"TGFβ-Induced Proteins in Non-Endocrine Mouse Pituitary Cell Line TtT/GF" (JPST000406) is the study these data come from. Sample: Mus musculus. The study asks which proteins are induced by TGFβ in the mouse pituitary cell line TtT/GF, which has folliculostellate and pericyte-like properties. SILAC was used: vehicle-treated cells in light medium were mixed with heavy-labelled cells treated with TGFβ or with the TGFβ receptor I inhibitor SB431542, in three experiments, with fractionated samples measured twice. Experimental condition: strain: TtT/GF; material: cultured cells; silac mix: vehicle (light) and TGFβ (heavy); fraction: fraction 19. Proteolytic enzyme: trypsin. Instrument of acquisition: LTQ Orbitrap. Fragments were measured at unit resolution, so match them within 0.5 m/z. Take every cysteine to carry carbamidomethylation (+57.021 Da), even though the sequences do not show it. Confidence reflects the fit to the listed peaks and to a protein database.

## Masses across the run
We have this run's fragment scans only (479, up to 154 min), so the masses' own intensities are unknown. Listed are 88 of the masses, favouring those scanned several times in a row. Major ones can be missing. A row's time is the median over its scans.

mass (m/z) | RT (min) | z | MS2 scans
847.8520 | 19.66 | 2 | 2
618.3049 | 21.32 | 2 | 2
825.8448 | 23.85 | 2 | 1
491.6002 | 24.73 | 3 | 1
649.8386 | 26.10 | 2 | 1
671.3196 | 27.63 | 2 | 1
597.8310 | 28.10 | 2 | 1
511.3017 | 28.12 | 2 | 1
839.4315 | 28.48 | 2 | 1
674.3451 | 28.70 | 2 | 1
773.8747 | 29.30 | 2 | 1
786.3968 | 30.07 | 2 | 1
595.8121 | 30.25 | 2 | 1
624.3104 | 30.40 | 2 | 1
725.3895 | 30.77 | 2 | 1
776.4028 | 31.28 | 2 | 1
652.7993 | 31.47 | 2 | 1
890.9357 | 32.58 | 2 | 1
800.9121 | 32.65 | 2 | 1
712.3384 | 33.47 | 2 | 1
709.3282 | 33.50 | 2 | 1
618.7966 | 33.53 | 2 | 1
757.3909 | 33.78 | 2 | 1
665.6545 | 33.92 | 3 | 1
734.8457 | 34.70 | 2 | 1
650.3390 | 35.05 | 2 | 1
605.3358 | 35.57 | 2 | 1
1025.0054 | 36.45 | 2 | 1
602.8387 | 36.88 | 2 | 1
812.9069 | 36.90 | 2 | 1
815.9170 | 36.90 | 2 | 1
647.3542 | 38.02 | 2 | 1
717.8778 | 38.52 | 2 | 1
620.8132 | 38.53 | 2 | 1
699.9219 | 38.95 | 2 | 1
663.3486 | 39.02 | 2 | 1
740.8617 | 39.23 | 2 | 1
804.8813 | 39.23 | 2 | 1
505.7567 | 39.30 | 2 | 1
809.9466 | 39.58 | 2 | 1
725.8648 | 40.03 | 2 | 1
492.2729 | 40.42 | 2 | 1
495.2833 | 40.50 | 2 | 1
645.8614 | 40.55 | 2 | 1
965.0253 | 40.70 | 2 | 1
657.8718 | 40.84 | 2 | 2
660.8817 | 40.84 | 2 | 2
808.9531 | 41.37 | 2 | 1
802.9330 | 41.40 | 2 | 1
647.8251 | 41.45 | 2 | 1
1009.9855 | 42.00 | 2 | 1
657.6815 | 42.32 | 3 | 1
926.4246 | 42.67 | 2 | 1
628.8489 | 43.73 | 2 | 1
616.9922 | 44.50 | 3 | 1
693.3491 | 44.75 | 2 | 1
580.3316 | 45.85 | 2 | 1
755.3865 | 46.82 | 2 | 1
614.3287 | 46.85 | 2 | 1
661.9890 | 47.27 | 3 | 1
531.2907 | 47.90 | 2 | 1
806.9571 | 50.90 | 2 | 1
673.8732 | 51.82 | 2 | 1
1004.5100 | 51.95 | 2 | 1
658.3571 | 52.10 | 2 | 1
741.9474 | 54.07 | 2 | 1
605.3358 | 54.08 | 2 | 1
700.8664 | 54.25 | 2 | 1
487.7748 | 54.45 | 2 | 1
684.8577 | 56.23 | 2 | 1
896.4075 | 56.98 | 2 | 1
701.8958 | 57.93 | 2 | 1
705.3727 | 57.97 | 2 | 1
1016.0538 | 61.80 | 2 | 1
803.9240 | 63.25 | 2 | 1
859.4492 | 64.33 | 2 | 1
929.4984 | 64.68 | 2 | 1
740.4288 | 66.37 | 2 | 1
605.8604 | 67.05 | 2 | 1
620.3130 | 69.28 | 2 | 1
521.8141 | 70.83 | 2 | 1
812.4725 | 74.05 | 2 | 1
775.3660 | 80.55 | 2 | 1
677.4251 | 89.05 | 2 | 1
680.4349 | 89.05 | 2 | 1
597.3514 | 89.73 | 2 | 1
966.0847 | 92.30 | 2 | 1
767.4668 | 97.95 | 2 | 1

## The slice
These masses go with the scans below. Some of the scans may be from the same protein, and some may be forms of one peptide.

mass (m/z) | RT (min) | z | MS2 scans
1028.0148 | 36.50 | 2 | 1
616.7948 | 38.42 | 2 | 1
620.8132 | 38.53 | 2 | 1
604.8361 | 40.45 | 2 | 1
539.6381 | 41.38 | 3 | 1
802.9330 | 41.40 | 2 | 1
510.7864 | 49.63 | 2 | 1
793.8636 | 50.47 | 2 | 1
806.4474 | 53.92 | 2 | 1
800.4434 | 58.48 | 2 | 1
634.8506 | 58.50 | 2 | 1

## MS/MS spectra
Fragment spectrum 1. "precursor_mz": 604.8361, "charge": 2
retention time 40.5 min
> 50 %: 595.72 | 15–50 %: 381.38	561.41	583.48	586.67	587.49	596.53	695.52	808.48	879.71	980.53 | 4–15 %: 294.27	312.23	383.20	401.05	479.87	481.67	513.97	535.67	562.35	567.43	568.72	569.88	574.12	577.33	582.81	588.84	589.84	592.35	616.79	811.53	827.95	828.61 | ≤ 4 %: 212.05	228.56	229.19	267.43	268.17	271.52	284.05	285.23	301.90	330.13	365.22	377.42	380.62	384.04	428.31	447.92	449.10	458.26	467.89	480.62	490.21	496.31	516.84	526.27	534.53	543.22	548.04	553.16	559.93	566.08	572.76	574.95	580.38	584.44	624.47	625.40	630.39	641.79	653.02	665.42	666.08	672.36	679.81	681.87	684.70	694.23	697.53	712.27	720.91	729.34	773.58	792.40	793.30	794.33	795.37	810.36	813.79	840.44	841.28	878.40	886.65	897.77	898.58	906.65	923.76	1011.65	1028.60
Peptide call: NNTALQSVSLR[Label:13C(6)] - 99%
Protein: Rho guanine nucleotide exchange factor 2 (Arhgef2, Q60875)
Peak labels: 212.05 = b2-NH3, 229.19 = b2, 294.27 = y2, 312.23 = b3-H2O, 330.13 = b3, 381.38 = y3, 383.20 = b4-H2O, 384.04 = b4-H2O M+1, 496.31 = b5-H2O, 567.43 = y5, 595.72 = p-H2O++, 625.40 = b6-NH3, 695.52 = y6, 808.48 = y7, 810.36 = b8-H2O, 811.53 = b8-NH3, 828.61 = b8, 879.71 = y8, 980.53 = y9, 1011.65 = b10-NH3, 1028.60 = b10

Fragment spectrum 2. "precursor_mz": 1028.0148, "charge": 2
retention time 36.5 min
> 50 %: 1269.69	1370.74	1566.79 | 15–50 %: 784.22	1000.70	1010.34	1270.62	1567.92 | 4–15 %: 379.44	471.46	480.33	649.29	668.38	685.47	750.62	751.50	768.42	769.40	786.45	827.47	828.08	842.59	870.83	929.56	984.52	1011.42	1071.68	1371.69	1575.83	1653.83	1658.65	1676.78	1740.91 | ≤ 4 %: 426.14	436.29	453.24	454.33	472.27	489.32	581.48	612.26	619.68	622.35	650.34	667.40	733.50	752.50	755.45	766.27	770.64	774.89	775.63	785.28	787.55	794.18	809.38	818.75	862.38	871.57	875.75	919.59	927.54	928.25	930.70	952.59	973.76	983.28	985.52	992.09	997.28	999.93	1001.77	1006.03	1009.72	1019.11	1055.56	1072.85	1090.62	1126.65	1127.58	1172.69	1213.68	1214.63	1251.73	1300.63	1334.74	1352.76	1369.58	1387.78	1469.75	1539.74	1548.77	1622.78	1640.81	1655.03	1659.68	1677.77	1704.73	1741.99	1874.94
Peptide call: SNISSPVTPTAASSSSTTPTR[Label:13C(6)] - 99%
Protein: TP53-binding protein 1 (Tp53bp1, P70399)
Peak labels: 379.44 = y3, 471.46 = b5-H2O, 480.33 = y4, 489.32 = b5, 581.48 = y5, 667.40 = b7-H2O, 668.38 = y6 or b7-NH3, 685.47 = b7, 755.45 = y7, 768.42 = b8-H2O, 784.22 = y16++, 786.45 = b8, 787.55 = b8 M+1, 827.47 = y17++, 842.59 = y8, 870.83 = y18++, 927.54 = y19++, 929.56 = y9, 930.70 = y9 M+1, 984.52 = b10, 985.52 = b10 M+1, 1000.70 = y10, 1001.77 = y10 M+1, 1055.56 = b11, 1071.68 = y11, 1072.85 = y11 M+1, 1126.65 = b12, 1127.58 = b12 M+1, 1213.68 = b13, 1214.63 = b13 M+1, 1251.73 = y13-H2O, 1269.69 = y13, 1270.62 = y13 M+1, 1370.74 = y14, 1371.69 = y14 M+1, 1566.79 = y16, 1567.92 = y16 M+1, 1575.83 = b17, 1653.83 = y17, 1655.03 = y17 M+1, 1676.78 = b18, 1677.77 = b18 M+1, 1740.91 = y18, 1741.99 = y18 M+1

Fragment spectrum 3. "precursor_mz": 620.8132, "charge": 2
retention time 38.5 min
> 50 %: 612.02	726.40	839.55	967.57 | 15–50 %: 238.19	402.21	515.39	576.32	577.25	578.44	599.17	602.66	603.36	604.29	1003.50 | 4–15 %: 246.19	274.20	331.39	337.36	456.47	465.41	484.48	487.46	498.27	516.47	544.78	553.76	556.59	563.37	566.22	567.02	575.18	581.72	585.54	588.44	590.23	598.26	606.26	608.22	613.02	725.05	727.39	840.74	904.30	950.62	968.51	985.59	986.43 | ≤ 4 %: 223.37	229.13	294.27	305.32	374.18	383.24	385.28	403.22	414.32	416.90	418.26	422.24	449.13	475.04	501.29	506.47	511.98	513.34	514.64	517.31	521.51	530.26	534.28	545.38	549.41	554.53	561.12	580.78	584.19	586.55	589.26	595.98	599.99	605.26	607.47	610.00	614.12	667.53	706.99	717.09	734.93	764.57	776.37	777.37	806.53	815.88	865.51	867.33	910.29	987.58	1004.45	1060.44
Peptide call: CLQITCQVGR[Label:13C(6)] - 99%
Protein: Integrin alpha-V (Itgav, P43406)
Peak labels: 238.19 = y2, 246.19 = a2, 274.20 = b2, 337.36 = y3, 374.18 = a3, 385.28 = b3-NH3, 402.21 = b3, 403.22 = b3 M+1, 465.41 = y4, 484.48 = y8++, 498.27 = b4-NH3, 515.39 = b4, 516.47 = b4 M+1, 598.26 = b5-H2O, 612.02 = p-H2O++, 726.40 = y6, 727.39 = y6 M+1, 776.37 = b6, 839.55 = y7, 840.74 = y7 M+1, 967.57 = y8, 968.51 = y8 M+1, 985.59 = b8-H2O, 986.43 = b8-NH3, 987.58 = b8-NH3 M+1, 1003.50 = b8, 1004.45 = b8 M+1, 1060.44 = b9

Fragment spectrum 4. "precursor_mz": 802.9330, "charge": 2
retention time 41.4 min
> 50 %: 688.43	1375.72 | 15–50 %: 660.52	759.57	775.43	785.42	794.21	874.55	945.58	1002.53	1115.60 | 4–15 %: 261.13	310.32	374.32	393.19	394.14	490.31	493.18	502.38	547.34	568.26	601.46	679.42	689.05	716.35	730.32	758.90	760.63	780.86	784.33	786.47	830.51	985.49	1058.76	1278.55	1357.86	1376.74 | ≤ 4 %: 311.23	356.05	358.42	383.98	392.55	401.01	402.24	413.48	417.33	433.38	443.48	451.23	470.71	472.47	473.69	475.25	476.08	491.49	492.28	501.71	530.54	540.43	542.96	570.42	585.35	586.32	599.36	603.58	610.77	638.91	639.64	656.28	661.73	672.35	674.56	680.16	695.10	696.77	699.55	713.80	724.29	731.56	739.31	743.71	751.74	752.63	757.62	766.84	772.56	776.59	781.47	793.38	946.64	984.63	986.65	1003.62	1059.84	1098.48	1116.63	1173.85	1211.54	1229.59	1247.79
Peptide call: TKPYIQVDIGGGQTK - 99%
Protein: Endoplasmic reticulum chaperone BiP (Hspa5, P20029)
Peak labels: 310.32 = b3-NH3, 547.34 = y6, 585.35 = b5-H2O, 586.32 = b5-NH3, 660.52 = y7, 688.43 = y13++, 752.63 = y14++, 775.43 = y8, 776.59 = y8 M+1, 794.21 = p-H2O++, 830.51 = b7, 874.55 = y9, 945.58 = b8, 946.64 = b8 M+1, 984.63 = y10-H2O, 985.49 = y10-NH3, 986.65 = y10-NH3 M+1, 1002.53 = y10, 1003.62 = y10 M+1, 1058.76 = b9, 1059.84 = b9 M+1, 1115.60 = y11 or b10, 1229.59 = b12, 1375.72 = y13, 1376.74 = y13 M+1

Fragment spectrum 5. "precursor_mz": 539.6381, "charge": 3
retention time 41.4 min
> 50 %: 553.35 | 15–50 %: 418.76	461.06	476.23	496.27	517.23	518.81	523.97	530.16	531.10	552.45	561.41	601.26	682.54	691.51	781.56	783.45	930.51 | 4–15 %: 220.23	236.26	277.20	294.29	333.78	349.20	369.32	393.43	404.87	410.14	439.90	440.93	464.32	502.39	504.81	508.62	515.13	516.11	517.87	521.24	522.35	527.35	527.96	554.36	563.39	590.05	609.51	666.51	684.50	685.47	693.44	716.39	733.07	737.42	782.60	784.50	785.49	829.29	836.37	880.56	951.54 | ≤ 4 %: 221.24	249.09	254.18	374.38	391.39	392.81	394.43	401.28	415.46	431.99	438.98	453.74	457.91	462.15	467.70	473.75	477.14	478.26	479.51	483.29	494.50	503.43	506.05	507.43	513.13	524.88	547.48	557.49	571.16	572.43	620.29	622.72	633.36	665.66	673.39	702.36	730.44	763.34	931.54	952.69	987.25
Peptide call: TK[Label:13C(6)]PYIQVDIGGGQTK[Label:13C(6)] - 99%
Protein: Endoplasmic reticulum chaperone BiP (Hspa5, P20029)
Peak labels: 236.26 = b2, 254.18 = y2, 369.32 = b6++, 418.76 = b7++, 476.23 = b8++, 496.27 = y5 or b4, 504.81 = y10++, 523.97 = b9-H2O++, 552.45 = b10-H2O++ or y11-H2O++, 553.35 = y6, 554.36 = y6 M+1, 561.41 = y11++ or b10++, 666.51 = y7, 682.54 = b13++ or y13-H2O++, 691.51 = y13++, 737.42 = b6, 781.56 = y8, 782.60 = y8 M+1, 880.56 = y9, 951.54 = b8, 952.69 = b8 M+1

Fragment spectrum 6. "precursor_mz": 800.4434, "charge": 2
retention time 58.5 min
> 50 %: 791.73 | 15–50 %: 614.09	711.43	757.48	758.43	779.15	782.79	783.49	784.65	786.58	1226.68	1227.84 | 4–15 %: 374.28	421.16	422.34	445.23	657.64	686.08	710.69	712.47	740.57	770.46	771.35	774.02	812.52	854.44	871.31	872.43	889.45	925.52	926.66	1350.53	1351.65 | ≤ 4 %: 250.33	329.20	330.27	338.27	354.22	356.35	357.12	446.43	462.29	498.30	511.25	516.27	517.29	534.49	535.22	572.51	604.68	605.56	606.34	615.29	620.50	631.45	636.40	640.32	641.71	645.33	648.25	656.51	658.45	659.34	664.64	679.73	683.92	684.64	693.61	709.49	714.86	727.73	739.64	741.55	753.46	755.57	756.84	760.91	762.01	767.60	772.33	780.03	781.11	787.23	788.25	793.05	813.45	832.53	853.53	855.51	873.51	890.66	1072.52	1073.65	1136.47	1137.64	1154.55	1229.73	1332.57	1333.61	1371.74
Peptide call: QSGTPGFLTPPAPVPK[Label:13C(6)] - 99%
Protein: Serine/threonine-protein kinase WNK1 (Wnk1, P83741)
Peak labels: 357.12 = b4-NH3, 374.28 = b4, 511.25 = b6-NH3, 614.09 = y12++, 711.43 = y7, 712.47 = y7 M+1, 770.46 = b8-H2O, 788.25 = b8, 791.73 = p-H2O++, 812.52 = y8, 813.45 = y8 M+1, 871.31 = b9-H2O, 872.43 = b9-NH3, 873.51 = b9-NH3 M+1, 889.45 = b9, 925.52 = y9, 926.66 = y9 M+1, 1154.55 = b12, 1226.68 = y12, 1227.84 = y12 M+1, 1332.57 = b14-H2O

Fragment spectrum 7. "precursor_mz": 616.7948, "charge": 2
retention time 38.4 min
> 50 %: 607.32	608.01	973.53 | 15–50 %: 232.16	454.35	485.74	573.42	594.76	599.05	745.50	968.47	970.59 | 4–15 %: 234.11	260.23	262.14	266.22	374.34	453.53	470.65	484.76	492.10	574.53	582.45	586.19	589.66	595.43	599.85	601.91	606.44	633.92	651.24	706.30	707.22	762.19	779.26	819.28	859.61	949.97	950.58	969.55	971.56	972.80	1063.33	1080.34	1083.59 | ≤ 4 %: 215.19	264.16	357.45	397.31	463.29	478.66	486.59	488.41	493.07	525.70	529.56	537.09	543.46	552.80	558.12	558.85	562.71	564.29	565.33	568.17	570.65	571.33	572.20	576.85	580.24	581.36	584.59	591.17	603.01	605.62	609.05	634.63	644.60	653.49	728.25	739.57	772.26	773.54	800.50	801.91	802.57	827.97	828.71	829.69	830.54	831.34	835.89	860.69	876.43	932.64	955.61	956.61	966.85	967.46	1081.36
Peptide call: CVNNYQGMLK[Label:13C(6)] - 99%
Protein: TIP41-like protein (Tiprl, Q8BH58)
Peak labels: 232.16 = a2, 260.23 = b2, 266.22 = y2, 374.34 = b3, 397.31 = y3, 454.35 = y4, 582.45 = y5, 608.01 = p-H2O++, 651.24 = b5, 745.50 = y6, 859.61 = y7, 860.69 = y7 M+1, 956.61 = y8-NH3, 967.46 = b8, 973.53 = y8

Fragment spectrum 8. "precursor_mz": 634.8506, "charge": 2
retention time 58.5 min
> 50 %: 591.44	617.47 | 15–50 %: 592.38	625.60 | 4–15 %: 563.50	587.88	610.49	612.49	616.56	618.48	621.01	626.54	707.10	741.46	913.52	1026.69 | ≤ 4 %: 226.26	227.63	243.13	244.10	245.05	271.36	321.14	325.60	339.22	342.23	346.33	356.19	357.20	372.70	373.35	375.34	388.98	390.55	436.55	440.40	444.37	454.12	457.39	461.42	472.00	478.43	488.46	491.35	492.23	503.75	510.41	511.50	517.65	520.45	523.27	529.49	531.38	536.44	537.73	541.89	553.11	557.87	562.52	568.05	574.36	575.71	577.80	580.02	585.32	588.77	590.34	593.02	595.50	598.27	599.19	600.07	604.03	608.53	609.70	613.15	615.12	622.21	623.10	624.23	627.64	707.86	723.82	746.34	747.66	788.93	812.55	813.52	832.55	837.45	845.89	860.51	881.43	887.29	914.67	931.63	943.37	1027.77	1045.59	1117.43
Peptide call: NQLTAMSSVLAK[Label:13C(6)] - 99%
Protein: Eukaryotic translation initiation factor 3 subunit A (Eif3a, P23116)
Peak labels: 243.13 = b2, 356.19 = b3, 510.41 = b5-H2O, 610.49 = y6, 625.60 = p-H2O++, 741.46 = y7, 812.55 = y8, 913.52 = y9, 914.67 = y9 M+1, 1026.69 = y10, 1027.77 = y10 M+1

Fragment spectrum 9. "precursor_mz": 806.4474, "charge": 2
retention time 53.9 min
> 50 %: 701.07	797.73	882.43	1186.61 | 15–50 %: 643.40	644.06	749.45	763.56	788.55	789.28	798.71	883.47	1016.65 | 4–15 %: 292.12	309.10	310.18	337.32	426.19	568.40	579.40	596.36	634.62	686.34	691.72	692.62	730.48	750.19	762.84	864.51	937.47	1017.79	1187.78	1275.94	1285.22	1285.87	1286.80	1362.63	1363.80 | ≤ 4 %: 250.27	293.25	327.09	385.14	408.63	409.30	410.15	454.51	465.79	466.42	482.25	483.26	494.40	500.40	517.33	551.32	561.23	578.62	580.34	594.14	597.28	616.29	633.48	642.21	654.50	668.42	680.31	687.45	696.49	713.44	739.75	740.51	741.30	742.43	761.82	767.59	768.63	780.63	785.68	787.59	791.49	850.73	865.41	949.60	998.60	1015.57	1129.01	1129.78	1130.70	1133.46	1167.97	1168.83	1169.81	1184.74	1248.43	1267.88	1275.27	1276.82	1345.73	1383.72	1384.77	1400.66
Peptide call: NPDVGLK[Label:13C(6)]PVWYSPK[Label:13C(6)] - 99%
Protein: Bifunctional glutamate/proline--tRNA ligase (Eprs1, Q8CGC7)
Peak labels: 250.27 = y2, 309.10 = b3-H2O, 327.09 = b3, 337.32 = y3, 409.30 = b4-NH3, 426.19 = b4, 500.40 = y4, 568.40 = a6, 579.40 = b6-NH3, 580.34 = b6-NH3 M+1, 596.36 = b6, 597.28 = b6 M+1, 643.40 = y11++, 686.34 = y5, 687.45 = y5 M+1, 701.07 = y12++, 730.48 = b7, 749.45 = y13++, 797.73 = p-H2O++, 864.51 = y7-H2O, 882.43 = y7, 883.47 = y7 M+1, 1016.65 = y8, 1017.79 = y8 M+1, 1129.78 = y9, 1186.61 = y10, 1187.78 = y10 M+1, 1285.87 = y11, 1286.80 = y11 M+1, 1362.63 = b12, 1363.80 = b12 M+1, 1383.72 = y12-NH3, 1384.77 = y12-NH3 M+1

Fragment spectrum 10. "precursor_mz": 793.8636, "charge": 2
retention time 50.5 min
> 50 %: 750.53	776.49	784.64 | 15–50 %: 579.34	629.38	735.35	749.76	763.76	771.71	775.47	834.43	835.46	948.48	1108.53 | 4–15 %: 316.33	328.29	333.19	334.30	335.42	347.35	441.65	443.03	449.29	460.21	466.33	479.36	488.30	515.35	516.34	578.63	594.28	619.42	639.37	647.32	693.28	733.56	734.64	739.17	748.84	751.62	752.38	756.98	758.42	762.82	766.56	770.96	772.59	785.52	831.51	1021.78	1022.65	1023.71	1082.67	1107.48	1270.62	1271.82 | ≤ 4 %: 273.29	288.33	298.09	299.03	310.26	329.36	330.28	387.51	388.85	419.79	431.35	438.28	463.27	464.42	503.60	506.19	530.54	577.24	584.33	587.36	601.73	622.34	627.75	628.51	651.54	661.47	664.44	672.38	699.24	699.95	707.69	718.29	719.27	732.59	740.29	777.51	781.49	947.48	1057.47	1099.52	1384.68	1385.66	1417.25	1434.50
Peptide call: NSNYCLPSYTAYK[Label:13C(6)] - 99%
Protein: Ubiquitin carboxyl-terminal hydrolase 15 (Usp15, Q8R5H1)
Peak labels: 288.33 = a3, 387.51 = y3, 479.36 = b4, 488.30 = y4, 622.34 = b5-NH3, 639.37 = b5, 651.54 = y5, 735.35 = b6-NH3, 784.64 = p-H2O++, 831.51 = b7-H2O, 835.46 = y7, 948.48 = y8, 1099.52 = b9, 1108.53 = y9, 1271.82 = y10 or b11, 1385.66 = y11

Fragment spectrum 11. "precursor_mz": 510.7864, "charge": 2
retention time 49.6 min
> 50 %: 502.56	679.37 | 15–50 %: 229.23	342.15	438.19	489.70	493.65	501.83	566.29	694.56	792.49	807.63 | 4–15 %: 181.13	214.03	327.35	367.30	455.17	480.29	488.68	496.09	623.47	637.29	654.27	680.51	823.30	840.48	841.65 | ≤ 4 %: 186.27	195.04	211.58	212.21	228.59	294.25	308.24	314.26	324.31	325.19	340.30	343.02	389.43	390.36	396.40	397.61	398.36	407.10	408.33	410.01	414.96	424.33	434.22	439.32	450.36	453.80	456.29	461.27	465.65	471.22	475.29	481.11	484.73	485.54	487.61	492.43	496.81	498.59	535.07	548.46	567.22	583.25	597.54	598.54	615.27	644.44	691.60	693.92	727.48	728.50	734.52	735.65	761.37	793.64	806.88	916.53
Peptide call: NNIIQAWR[Label:13C(6)] - 99%
Protein: Glycine--tRNA ligase (Gars1, Q9CZD3)
Peak labels: 181.13 = y1, 229.23 = b2, 314.26 = a3, 325.19 = b3-NH3, 342.15 = b3, 367.30 = y2, 438.19 = y3, 439.32 = y3 M+1, 453.80 = y7++, 455.17 = b4, 456.29 = b4 M+1, 501.83 = p-H2O++, 566.29 = y4, 567.22 = y4 M+1, 583.25 = b5, 637.29 = b6-NH3, 654.27 = b6, 679.37 = y5, 680.51 = y5 M+1, 792.49 = y6, 793.64 = y6 M+1, 823.30 = b7-NH3, 840.48 = b7, 841.65 = b7 M+1

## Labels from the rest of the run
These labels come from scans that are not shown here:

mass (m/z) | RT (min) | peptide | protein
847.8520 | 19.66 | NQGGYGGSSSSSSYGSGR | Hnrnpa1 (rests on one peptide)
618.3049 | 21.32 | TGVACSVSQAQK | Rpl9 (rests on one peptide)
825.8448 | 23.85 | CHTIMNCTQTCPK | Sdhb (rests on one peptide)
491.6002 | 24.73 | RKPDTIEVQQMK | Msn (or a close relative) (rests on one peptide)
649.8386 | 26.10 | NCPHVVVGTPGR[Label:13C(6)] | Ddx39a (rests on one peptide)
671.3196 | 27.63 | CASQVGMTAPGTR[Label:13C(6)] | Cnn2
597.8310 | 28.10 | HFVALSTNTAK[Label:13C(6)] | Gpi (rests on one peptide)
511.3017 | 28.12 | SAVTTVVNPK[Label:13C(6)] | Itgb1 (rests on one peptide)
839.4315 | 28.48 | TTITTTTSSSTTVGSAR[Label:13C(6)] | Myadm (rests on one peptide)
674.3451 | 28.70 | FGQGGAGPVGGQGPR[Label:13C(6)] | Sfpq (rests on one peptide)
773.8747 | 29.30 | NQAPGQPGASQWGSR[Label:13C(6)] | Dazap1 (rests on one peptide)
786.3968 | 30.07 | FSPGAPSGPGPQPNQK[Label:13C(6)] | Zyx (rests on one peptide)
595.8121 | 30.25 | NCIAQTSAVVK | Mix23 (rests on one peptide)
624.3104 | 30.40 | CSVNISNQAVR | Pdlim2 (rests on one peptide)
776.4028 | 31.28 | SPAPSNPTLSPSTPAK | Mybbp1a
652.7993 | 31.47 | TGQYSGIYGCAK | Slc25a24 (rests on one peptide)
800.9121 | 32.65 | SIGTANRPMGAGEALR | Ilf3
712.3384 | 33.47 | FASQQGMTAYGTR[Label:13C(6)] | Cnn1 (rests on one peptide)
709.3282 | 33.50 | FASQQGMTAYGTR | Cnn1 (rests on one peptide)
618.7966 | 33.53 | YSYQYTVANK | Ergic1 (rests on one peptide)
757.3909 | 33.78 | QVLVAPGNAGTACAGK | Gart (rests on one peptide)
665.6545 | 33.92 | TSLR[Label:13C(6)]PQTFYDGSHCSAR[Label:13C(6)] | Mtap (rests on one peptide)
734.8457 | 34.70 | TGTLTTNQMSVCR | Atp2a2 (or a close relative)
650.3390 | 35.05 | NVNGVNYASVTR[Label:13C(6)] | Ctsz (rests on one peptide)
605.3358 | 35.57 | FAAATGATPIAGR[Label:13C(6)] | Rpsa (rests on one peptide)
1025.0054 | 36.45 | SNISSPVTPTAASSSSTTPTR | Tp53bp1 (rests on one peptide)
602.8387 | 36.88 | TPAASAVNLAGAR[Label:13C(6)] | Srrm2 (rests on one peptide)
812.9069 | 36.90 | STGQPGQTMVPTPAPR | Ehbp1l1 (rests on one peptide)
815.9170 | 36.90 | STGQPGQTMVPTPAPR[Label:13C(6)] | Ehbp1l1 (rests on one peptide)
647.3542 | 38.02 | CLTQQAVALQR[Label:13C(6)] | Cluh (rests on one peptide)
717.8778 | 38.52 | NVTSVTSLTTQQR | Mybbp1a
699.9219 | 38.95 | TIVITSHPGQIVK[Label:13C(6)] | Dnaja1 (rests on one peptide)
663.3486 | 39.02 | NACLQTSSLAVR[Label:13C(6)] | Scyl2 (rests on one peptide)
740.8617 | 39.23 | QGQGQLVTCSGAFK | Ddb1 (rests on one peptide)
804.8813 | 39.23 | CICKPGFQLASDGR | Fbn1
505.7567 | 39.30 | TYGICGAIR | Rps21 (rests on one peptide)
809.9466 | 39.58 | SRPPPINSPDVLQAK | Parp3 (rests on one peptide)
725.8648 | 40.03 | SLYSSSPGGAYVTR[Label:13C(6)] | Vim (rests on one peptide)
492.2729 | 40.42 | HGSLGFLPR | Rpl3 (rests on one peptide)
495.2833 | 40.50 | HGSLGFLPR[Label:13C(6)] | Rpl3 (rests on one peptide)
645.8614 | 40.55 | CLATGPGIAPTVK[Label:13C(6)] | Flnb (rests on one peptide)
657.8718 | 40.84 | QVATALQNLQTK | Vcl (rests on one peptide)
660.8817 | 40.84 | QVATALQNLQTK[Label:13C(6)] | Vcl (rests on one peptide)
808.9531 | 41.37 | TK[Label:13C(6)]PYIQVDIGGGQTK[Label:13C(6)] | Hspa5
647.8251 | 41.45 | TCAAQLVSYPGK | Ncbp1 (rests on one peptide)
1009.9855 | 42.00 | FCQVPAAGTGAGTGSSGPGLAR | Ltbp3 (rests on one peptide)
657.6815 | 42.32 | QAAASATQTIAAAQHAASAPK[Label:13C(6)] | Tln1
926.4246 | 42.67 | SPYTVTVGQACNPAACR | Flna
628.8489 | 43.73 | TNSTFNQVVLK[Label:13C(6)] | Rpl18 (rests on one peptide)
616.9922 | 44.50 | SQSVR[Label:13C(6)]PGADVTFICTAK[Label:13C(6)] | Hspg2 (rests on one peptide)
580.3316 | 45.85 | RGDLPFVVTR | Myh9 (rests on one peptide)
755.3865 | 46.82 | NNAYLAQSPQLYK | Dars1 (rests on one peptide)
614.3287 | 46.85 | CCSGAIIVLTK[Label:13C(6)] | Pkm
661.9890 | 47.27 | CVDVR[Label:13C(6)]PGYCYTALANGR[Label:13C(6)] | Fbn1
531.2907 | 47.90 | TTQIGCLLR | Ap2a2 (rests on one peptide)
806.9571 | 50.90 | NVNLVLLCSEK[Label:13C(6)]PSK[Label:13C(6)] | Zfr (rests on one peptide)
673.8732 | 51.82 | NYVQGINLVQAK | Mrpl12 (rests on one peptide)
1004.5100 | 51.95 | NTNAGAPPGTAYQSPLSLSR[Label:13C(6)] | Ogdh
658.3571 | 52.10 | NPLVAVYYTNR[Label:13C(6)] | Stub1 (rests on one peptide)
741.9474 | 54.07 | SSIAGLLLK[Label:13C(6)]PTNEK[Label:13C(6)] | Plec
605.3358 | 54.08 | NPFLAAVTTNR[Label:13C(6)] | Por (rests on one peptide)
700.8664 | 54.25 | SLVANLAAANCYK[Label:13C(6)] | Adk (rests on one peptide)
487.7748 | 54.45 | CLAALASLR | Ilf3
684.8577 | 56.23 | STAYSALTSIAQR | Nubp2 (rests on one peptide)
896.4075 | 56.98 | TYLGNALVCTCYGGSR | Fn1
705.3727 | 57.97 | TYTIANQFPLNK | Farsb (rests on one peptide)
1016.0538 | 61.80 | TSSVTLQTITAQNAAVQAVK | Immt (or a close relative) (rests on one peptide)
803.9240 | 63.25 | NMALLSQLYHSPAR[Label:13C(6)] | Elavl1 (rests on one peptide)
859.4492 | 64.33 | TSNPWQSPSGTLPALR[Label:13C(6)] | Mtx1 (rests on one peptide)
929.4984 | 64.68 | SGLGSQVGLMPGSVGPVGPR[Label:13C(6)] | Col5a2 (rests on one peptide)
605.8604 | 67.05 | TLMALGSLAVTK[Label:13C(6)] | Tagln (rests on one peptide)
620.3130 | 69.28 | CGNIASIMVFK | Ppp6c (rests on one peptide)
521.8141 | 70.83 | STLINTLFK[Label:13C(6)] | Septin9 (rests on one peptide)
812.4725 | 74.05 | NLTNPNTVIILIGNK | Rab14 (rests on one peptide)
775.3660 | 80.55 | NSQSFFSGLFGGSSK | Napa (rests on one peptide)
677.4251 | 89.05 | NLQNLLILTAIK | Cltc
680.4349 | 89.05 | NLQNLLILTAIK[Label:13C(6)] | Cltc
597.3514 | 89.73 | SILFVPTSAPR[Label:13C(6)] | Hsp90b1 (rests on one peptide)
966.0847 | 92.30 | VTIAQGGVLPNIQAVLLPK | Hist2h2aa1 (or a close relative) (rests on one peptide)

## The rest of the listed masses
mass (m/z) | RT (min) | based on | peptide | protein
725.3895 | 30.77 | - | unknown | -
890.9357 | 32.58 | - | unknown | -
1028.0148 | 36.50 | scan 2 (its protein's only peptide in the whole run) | SNISSPVTPTAASSSSTTPTR[Label:13C(6)] | Tp53bp1 (rests on one peptide)
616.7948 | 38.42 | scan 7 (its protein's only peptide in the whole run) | CVNNYQGMLK[Label:13C(6)] | Tiprl (rests on one peptide)
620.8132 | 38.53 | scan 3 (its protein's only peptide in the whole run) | CLQITCQVGR[Label:13C(6)] | Itgav (rests on one peptide)
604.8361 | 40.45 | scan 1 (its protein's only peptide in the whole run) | NNTALQSVSLR[Label:13C(6)] | Arhgef2 (rests on one peptide)
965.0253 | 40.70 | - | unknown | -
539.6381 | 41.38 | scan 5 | TK[Label:13C(6)]PYIQVDIGGGQTK[Label:13C(6)] | Hspa5
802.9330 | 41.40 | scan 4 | TKPYIQVDIGGGQTK | Hspa5
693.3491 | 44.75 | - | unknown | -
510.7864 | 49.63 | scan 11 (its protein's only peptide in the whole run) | NNIIQAWR[Label:13C(6)] | Gars1 (rests on one peptide)
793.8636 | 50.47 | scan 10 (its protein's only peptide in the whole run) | NSNYCLPSYTAYK[Label:13C(6)] | Usp15 (rests on one peptide)
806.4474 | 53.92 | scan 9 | NPDVGLK[Label:13C(6)]PVWYSPK[Label:13C(6)] | Eprs1
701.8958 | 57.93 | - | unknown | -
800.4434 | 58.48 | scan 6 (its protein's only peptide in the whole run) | QSGTPGFLTPPAPVPK[Label:13C(6)] | Wnk1 (rests on one peptide)
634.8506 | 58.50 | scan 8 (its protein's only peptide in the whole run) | NQLTAMSSVLAK[Label:13C(6)] | Eif3a (rests on one peptide)
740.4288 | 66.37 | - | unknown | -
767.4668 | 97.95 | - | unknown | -